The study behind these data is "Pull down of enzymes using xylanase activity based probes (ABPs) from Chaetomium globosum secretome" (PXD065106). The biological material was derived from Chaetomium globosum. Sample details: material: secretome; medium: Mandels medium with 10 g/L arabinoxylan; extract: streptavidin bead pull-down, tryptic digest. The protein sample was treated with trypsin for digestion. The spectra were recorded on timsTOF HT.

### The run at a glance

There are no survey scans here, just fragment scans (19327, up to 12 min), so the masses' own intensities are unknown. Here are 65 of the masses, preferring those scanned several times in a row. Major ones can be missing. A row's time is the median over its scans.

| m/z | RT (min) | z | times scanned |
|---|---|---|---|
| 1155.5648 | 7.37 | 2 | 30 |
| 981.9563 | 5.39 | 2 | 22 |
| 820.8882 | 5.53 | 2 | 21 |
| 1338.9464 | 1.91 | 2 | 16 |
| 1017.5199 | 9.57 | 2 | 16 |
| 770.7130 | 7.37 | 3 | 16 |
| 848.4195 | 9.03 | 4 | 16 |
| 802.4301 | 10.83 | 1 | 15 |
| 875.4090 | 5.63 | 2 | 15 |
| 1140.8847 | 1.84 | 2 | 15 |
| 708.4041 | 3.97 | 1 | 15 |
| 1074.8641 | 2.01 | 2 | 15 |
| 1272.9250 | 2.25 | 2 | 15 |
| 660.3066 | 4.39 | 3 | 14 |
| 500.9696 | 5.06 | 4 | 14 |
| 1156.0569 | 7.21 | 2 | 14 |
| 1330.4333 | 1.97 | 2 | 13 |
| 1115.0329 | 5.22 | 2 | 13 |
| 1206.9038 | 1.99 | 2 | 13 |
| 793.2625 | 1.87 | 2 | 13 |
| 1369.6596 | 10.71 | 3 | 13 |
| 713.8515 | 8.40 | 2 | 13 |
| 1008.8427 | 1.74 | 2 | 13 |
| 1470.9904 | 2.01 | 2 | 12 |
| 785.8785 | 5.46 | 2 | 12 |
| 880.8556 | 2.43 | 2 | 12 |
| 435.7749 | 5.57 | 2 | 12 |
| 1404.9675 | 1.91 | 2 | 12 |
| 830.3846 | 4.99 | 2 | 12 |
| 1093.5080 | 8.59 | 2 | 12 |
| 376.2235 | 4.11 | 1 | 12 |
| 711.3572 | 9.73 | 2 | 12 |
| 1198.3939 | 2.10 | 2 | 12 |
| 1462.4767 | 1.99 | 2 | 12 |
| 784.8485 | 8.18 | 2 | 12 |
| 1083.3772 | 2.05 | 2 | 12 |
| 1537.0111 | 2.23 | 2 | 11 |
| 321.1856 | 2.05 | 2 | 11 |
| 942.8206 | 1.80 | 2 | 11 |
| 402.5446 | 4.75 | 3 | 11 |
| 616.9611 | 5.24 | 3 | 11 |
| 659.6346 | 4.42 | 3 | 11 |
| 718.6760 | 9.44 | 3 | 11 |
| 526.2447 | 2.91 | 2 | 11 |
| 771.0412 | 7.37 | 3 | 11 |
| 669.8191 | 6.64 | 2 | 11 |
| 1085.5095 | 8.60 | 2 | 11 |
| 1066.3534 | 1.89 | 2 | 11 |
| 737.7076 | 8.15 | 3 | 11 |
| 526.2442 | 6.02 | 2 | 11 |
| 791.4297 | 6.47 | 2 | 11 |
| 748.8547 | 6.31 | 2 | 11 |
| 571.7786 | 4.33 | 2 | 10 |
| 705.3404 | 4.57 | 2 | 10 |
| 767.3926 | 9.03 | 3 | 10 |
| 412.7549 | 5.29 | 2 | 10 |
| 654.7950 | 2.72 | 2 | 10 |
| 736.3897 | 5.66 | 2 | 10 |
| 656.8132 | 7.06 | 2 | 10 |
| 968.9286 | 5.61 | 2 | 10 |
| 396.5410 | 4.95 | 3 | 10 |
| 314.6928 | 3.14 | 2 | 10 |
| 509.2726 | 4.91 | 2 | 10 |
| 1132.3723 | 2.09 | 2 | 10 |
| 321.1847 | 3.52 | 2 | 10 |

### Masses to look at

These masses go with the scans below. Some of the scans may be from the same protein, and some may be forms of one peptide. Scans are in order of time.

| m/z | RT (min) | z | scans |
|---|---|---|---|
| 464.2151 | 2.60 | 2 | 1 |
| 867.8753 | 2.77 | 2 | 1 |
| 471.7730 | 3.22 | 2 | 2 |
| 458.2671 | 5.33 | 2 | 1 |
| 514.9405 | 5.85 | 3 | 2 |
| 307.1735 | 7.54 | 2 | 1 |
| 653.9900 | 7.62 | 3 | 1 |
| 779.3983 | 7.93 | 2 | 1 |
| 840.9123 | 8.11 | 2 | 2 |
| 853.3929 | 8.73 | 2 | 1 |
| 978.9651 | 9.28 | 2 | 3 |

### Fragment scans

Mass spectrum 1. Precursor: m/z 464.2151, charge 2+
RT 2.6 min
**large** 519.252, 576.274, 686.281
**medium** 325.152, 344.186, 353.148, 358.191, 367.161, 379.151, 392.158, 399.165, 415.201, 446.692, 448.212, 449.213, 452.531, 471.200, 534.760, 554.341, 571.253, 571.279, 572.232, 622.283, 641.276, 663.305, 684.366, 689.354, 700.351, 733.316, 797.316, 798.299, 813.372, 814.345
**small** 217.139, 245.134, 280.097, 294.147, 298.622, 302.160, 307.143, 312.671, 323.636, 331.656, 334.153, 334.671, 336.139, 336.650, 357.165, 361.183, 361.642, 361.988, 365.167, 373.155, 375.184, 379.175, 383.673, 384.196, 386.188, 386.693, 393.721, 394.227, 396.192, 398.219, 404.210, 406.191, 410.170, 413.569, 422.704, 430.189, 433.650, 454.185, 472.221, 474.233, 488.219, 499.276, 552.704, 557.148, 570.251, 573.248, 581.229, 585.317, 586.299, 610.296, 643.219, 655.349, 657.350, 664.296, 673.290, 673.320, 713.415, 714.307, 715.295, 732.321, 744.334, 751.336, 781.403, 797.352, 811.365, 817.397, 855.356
Peak labels: none
Candidate: no confident match

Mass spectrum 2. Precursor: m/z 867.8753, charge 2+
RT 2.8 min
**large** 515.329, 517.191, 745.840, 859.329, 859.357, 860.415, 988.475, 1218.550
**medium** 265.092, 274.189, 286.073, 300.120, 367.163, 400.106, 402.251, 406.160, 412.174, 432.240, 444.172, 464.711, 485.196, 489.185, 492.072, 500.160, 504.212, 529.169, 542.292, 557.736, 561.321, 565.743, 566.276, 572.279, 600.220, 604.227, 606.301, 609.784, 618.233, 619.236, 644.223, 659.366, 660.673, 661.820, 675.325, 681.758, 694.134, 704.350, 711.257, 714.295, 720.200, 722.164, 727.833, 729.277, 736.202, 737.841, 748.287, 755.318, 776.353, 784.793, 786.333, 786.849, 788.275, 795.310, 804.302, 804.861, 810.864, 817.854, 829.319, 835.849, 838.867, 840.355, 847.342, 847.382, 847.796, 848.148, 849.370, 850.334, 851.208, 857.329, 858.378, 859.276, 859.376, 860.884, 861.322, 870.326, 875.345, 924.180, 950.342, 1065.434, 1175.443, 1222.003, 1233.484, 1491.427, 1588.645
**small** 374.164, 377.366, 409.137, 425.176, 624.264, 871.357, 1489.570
Peak labels: [(432.240, "y4"), (675.325, "y7 +DGA"), (860.415, "y9 +GQ"), (988.475, "y11 +GA"), (1218.550, "y13 +TE"), (609.784, "y13 2+"), (745.840, "y16 2+ +SGQ"), (517.191, "b5"), (618.233, "b6 +T"), (804.302, "b8 +EG"), (875.345, "b9 +A"), (1175.443, "b12 +GQD"), (1489.570, "b16"), (1588.645, "b17 +V"), (542.292, "y6-H2O"), (500.160, "b5-NH3"), (600.220, "b6-H2O"), (729.277, "b7-H2O"), (857.329, "b9-H2O"), (847.342, "a9"), (859.357, "p-NH3 2+"), (374.164, "int(SGQT)")]
Candidate: DESGQTEGAGQDGAGEVK
Probability correct: 99%

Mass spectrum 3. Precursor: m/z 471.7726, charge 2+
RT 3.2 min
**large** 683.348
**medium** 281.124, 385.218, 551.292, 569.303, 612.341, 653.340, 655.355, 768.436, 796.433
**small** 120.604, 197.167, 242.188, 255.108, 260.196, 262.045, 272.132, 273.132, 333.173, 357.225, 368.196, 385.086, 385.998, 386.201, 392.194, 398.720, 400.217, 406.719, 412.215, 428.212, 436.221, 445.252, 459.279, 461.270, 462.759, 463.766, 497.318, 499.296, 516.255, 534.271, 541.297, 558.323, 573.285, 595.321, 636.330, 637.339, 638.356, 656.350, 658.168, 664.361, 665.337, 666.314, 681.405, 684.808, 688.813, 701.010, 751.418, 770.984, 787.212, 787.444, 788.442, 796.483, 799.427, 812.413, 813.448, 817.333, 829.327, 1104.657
Peak labels: [(260.196, "y2 +IK"), (461.270, "y4 +SN"), (558.323, "y5 +P"), (272.132, "b2 +RD"), (385.218, "b3 +I"), (569.303, "b5 +PS"), (683.348, "b6 +N"), (796.433, "b7 +I"), (398.720, "b7 2+"), (242.188, "y2-H2O"), (541.297, "y5-NH3"), (255.108, "b2-NH3"), (368.196, "b3-NH3"), (551.292, "b5-H2O"), (665.337, "b6-H2O"), (666.314, "b6-NH3"), (333.173, "b6-H2O 2+"), (357.225, "a3"), (655.355, "a6"), (768.436, "a7"), (412.215, "int(IPSN)")]
Candidate: RDIPSNIK
Probability correct: 99%

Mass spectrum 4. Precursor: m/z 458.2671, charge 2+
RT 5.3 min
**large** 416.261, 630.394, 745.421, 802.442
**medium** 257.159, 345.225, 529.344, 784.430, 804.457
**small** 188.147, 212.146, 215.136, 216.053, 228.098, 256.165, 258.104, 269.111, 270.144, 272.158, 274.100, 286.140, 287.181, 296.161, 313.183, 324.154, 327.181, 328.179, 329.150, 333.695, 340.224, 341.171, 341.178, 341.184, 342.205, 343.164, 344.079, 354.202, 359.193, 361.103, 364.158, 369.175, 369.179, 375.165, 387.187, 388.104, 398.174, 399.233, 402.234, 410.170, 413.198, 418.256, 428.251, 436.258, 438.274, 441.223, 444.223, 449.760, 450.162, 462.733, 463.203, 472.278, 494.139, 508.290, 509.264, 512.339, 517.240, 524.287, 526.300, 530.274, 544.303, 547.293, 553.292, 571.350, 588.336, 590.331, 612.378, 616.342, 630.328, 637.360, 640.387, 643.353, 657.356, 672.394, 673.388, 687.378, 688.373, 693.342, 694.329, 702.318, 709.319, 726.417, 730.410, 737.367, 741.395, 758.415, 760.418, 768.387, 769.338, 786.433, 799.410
Peak labels: [(345.225, "y3 +AVR"), (416.261, "y4 +A"), (529.344, "y5 +L"), (630.394, "y6 +T"), (745.421, "y7 +D"), (802.442, "y8 +G"), (286.140, "b3 +LGD"), (387.187, "b4 +T"), (257.159, "y2-NH3"), (399.233, "y4-NH3"), (612.378, "y6-H2O"), (784.430, "y8-H2O"), (369.175, "b4-H2O"), (359.193, "a4"), (256.165, "int(LAA)")]
Candidate: LGDTLAAVR
Probability correct: 99%

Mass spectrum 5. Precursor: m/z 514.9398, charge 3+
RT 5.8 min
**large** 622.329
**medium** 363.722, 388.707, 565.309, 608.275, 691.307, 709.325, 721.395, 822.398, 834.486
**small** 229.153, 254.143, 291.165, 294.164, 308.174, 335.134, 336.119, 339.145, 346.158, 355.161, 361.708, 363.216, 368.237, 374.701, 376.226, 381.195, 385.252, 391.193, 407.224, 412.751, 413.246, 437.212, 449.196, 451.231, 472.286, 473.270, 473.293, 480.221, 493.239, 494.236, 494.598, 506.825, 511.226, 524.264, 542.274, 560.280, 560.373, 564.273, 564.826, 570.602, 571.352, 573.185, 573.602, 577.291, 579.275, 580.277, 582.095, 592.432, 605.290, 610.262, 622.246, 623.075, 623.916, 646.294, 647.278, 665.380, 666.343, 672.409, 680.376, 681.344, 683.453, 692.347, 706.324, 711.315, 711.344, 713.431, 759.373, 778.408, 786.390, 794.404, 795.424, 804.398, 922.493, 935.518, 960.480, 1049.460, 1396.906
Peak labels: [(565.309, "y4"), (622.329, "y5 +G"), (721.395, "y6 +V"), (834.486, "y7 +L"), (935.518, "y8 +T"), (308.174, "b3 +HAV"), (437.212, "b4 +E"), (494.236, "b5 +G"), (608.275, "b7 +GG"), (709.325, "b8 +T"), (355.161, "b8 2+"), (822.398, "b9 +L"), (691.307, "b8-H2O"), (346.158, "b8-H2O 2+"), (804.398, "b9-H2O"), (960.480, "b11-H2O"), (335.134, "int(GYN)"), (391.193, "int(YNI)")]
Candidate: HAVEGGGTLVGYNIR
Probability correct: 99%

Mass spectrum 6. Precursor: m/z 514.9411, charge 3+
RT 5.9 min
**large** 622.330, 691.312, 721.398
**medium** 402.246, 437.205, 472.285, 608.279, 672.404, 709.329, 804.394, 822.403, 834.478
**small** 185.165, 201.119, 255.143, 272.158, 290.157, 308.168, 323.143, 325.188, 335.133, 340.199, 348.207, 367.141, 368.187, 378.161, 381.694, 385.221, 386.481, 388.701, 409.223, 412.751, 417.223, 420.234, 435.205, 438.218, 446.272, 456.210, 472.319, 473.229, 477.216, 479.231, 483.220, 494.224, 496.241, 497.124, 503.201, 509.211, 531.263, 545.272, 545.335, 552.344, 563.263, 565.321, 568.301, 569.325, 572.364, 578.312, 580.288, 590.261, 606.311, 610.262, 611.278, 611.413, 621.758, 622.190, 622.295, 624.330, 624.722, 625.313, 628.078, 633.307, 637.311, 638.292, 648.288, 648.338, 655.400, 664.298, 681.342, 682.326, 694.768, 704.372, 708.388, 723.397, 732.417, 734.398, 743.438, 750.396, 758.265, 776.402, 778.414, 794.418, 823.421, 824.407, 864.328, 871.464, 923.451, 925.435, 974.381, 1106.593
The same precursor as scan 5 and at about the same time. Shared peaks include that scan's b3, b7, b8, b9, y5, y6 and y7.
Peak labels: [(402.246, "y3 +NIR"), (622.330, "y5 +GY"), (721.398, "y6 +V"), (834.478, "y7 +L"), (1106.593, "y11"), (308.168, "b3 +HAV"), (608.279, "b7"), (709.329, "b8 +T"), (822.403, "b9 +L"), (385.221, "y3-NH3"), (704.372, "y6-NH3"), (290.157, "b3-H2O"), (590.261, "b7-H2O"), (691.312, "b8-H2O"), (804.394, "b9-H2O"), (794.418, "a9"), (272.158, "int(GTL)"), (335.133, "int(GYN)")]
Candidate: HAVEGGGTLVGYNIR
Probability correct: 99%

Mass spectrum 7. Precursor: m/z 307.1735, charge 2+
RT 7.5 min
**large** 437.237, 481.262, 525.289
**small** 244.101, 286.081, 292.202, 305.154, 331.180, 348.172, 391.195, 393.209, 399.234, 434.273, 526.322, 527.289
Peak labels: none
Candidate: no confident match

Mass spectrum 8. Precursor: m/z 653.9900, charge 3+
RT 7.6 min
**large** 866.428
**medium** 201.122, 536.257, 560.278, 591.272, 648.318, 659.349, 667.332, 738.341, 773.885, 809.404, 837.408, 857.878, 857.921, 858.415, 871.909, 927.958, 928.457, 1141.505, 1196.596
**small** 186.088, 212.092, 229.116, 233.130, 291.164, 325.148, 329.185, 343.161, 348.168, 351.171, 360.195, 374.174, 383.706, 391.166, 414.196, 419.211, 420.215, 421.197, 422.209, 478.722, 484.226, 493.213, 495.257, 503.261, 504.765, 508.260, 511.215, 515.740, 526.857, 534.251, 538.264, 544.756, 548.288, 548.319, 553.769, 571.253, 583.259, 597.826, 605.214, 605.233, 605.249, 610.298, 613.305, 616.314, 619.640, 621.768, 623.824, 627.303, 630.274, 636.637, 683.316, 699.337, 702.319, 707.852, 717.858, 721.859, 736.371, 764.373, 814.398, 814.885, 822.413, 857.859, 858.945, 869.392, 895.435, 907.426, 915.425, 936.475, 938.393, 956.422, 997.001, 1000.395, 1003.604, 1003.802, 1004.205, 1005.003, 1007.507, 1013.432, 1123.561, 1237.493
Peak labels: [(291.164, "y3 +GSK"), (420.215, "y4 +E"), (534.251, "y5 +N"), (591.272, "y6 +G"), (738.341, "y7 +F"), (837.408, "y8 +V"), (419.211, "y8 2+"), (936.475, "y9 +V"), (1196.596, "y11 +PY"), (667.332, "y12 2+ +H"), (773.885, "y14 2+ +NV"), (809.404, "y15 2+ +A"), (866.428, "y16 2+ +N"), (229.116, "b2 +DL"), (343.161, "b3 +N"), (414.196, "b4 +A"), (627.303, "b6 +NV"), (764.373, "b7 +H"), (1123.561, "b10 +PYV"), (907.426, "b17 2+"), (707.852, "y13-H2O 2+"), (857.921, "y16-NH3 2+"), (325.148, "b3-H2O"), (511.215, "b5-NH3"), (374.174, "b7-NH3 2+"), (422.209, "b8-H2O 2+"), (553.769, "b10-NH3 2+"), (201.122, "a2"), (736.371, "a7"), (648.318, "p-NH3 3+"), (186.088, "int(NA)"), (858.415, "y16-NH3 2+ 13C")]
Candidate: DLNANVHPYVVFGNEGSK
Probability correct: 99%

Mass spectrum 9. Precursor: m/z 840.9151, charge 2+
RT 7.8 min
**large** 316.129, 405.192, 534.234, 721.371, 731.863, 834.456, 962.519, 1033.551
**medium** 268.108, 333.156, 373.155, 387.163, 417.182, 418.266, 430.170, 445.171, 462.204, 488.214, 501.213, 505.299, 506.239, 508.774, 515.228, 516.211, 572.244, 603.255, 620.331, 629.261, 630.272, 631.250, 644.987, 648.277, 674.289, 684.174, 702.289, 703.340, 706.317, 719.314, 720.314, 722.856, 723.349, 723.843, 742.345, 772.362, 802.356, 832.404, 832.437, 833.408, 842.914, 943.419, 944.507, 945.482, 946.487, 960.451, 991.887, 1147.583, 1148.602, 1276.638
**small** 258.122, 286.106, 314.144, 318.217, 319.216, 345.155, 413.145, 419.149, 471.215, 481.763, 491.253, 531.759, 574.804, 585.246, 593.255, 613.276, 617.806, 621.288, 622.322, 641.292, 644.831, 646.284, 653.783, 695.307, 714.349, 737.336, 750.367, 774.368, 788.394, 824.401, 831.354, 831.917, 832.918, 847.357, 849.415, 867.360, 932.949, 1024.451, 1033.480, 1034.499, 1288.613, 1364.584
Peak labels: [(418.266, "y4"), (505.299, "y5 +S"), (620.331, "y6 +D"), (721.371, "y7 +T"), (834.456, "y8 +L"), (962.519, "y9 +Q"), (481.763, "y9 2+"), (1033.551, "y10 +A"), (1276.638, "y12 +EN"), (731.863, "y13 2+ +W"), (405.192, "b3 +FAW"), (534.234, "b4 +E"), (648.277, "b5 +N"), (719.314, "b6 +A"), (960.451, "b8 +QL"), (944.507, "y9-H2O"), (945.482, "y9-NH3"), (722.856, "y13-H2O 2+"), (723.349, "y13-NH3 2+"), (630.272, "b5-H2O"), (631.250, "b5-NH3"), (702.289, "b6-NH3"), (506.239, "a4"), (831.917, "p-H2O 2+"), (832.404, "p-NH3 2+"), (258.122, "int(AW)"), (314.144, "int(NAQ)"), (316.129, "int(WE)"), (387.163, "int(AWE)"), (430.170, "int(WEN)"), (501.213, "int(AWEN)")]
Candidate: FAWENAQLTDSTVAK
Probability correct: 99%

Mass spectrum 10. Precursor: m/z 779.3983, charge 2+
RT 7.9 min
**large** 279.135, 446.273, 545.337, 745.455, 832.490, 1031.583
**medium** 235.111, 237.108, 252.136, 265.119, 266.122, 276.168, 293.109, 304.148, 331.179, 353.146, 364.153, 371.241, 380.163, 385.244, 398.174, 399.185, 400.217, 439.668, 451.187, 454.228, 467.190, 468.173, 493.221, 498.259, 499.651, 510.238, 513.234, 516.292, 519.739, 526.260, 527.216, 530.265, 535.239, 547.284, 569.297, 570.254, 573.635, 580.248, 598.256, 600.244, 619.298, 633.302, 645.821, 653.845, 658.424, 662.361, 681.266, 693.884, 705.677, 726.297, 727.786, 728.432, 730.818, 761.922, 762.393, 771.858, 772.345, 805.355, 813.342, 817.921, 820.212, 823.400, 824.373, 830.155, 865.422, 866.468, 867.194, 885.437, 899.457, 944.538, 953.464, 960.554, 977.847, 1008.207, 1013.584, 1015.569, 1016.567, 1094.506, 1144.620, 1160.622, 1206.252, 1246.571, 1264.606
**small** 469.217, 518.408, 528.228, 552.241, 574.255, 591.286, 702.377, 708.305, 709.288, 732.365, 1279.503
Peak labels: [(276.168, "y2 +TR"), (446.273, "y4 +GI"), (545.337, "y5 +V"), (658.424, "y6 +L"), (745.455, "y7 +S"), (832.490, "y8 +S"), (960.554, "y9 +Q"), (1031.583, "y10 +A"), (516.292, "y10 2+"), (1160.622, "y11 +E"), (662.361, "y12 2+ +Y"), (235.111, "b2 +SF"), (398.174, "b3 +Y"), (527.216, "b4 +E"), (598.256, "b5 +A"), (726.297, "b6 +Q"), (813.342, "b7 +S"), (371.241, "y3-H2O"), (728.432, "y7-NH3"), (1013.584, "y10-H2O"), (653.845, "y12-NH3 2+"), (380.163, "b3-H2O"), (580.248, "b5-H2O"), (708.305, "b6-H2O"), (709.288, "b6-NH3"), (1094.506, "b10-H2O"), (1264.606, "b12-H2O"), (570.254, "a5"), (364.153, "int(YEA)")]
Candidate: SFYEAQSSLVGITR
Probability correct: 99%

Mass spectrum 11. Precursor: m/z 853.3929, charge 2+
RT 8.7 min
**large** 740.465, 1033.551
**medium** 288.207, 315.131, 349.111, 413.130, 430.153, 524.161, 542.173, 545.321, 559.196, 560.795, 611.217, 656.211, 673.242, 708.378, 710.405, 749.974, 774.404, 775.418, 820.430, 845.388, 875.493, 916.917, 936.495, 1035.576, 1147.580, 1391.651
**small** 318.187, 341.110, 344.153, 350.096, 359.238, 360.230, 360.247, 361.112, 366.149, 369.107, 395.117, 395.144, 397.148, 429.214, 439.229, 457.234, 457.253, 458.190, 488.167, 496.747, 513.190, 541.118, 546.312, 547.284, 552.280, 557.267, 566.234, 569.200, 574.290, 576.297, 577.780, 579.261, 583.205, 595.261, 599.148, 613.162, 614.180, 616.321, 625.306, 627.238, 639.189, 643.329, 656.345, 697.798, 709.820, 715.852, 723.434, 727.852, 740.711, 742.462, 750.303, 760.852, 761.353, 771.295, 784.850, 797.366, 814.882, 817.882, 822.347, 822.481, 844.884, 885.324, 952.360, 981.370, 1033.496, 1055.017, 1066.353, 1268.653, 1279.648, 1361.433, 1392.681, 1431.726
Peak labels: [(288.207, "y2 +LR"), (359.238, "y3 +A"), (545.321, "y4 +W"), (708.378, "y5 +Y"), (936.495, "y7 +DL"), (1033.551, "y8 +P"), (1147.580, "y9 +N"), (574.290, "y9 2+"), (1391.651, "y11 +DE"), (760.852, "y12 2+ +E"), (817.882, "y13 2+ +N"), (315.131, "b3 +ANE"), (430.153, "b4 +D"), (559.196, "b5 +E"), (673.242, "b6 +N"), (885.324, "b8 +PD"), (413.130, "b4-NH3"), (542.173, "b5-NH3"), (656.211, "b6-NH3"), (981.370, "b9-NH3"), (844.884, "p-NH3 2+"), (761.353, "y12 2+ 13C"), (845.388, "p-NH3 2+ 13C")]
Candidate: ANEDENPDLYWALR
Probability correct: 99%

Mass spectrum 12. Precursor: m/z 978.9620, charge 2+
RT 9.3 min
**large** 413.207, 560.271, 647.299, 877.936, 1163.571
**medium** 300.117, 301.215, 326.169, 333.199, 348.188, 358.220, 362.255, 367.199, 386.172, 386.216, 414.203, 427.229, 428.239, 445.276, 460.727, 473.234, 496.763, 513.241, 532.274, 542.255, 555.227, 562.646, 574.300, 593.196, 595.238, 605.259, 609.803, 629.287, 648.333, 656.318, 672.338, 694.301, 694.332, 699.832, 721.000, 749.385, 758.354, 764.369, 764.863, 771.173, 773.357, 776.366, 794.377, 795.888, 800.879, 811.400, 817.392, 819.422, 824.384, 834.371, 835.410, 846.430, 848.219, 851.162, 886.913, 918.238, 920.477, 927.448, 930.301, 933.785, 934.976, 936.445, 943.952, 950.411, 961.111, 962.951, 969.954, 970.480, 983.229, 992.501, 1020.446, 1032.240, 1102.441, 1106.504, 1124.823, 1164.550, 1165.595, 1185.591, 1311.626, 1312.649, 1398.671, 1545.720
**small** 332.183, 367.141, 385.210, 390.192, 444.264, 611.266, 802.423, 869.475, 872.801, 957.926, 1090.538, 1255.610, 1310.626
Peak labels: [(445.276, "y4"), (819.422, "y8"), (920.477, "y9 +T"), (1163.571, "y12 +GDA"), (1310.626, "y13 +F"), (877.936, "y17 2+"), (300.117, "b3 +SDP"), (413.207, "b4 +L"), (560.271, "b5 +F"), (647.299, "b6 +S"), (794.377, "b7 +F"), (542.255, "b5-H2O"), (629.287, "b6-H2O"), (776.366, "b7-H2O"), (385.210, "a4"), (532.274, "a5"), (969.954, "p-H2O 2+"), (326.169, "int(DPL)")]
Candidate: SDPLFSFGDATATSDLNAK
Probability correct: 99%

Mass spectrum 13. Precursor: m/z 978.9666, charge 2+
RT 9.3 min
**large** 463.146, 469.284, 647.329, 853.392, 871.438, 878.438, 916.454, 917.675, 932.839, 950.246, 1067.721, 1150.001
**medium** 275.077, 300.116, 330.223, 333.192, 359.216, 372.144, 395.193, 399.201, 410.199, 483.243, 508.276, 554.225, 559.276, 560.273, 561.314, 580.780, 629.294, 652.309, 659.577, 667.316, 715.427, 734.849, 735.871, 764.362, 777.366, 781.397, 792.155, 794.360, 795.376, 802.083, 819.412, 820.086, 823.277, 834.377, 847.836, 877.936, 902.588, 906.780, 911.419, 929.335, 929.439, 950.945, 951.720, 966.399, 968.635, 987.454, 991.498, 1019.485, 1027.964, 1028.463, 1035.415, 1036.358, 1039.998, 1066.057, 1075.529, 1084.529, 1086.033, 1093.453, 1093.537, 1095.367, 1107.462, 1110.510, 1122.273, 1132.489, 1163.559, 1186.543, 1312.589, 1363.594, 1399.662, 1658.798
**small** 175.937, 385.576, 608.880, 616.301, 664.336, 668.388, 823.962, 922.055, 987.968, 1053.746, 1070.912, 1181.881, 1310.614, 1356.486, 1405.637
The same precursor as scan 12 and at about the same time. The peaks in common include scan 12's b3, b5, b7, y8, y12 and y17 2+.
Peak labels: [(647.329, "y6"), (819.412, "y8 +AT"), (991.498, "y10 +AT"), (1163.559, "y12 +GD"), (877.936, "y17 2+"), (300.116, "b3 +SDP"), (560.273, "b5 +LF"), (794.360, "b7 +SF"), (966.399, "b9 +GD"), (1310.614, "b13"), (764.362, "y15-NH3 2+"), (395.193, "b4-H2O"), (629.294, "b6-H2O"), (878.438, "y17 2+ 13C")]
Candidate: SDPLFSFGDATATSDLNAK
Probability correct: 90%

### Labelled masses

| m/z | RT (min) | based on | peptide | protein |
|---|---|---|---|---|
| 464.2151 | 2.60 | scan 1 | unknown | - |
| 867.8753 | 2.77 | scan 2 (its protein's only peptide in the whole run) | DESGQTEGAGQDGAGEVK | Uncharacterized protein (Q2H0Z7) (rests on one peptide) |
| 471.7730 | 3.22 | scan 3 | RDIPSNIK | Endo-chitosanase (Q2H1W0) |
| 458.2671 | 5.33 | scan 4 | LGDTLAAVR | FAD-binding PCMH-type domain-containing protein (Q2GZV7) |
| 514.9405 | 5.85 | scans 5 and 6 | HAVEGGGTLVGYNIR | FAD-binding PCMH-type domain-containing protein (Q2GZV7) |
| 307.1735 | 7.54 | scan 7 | unknown | - |
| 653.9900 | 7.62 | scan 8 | DLNANVHPYVVFGNEGSK | Endo-chitosanase (Q2H1W0) |
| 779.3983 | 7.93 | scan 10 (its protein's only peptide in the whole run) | SFYEAQSSLVGITR | DUF7729 domain-containing protein (Q2H973) (rests on one peptide) |
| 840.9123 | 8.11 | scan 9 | FAWENAQLTDSTVAK | FAD-binding PCMH-type domain-containing protein (Q2GZV7) |
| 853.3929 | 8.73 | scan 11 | ANEDENPDLYWALR | FAD-binding PCMH-type domain-containing protein (Q2GZV7) |
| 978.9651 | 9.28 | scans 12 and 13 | SDPLFSFGDATATSDLNAK | FAD-binding PCMH-type domain-containing protein (Q2GZV7) |

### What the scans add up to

- Scans 3 and 8: 2 peptides of Endo-chitosanase (CHGG_04236, Q2H1W0). These scans cover residues 19-26 and 102-119 of its 291 residues.
- Scans 4, 5, 6, 9, 11, 12 and 13: 5 peptides of FAD-binding PCMH-type domain-containing protein (CHGG_04939, Q2GZV7). These scans cover residues 34-67, 308-321 and 411-434 of its 552 residues.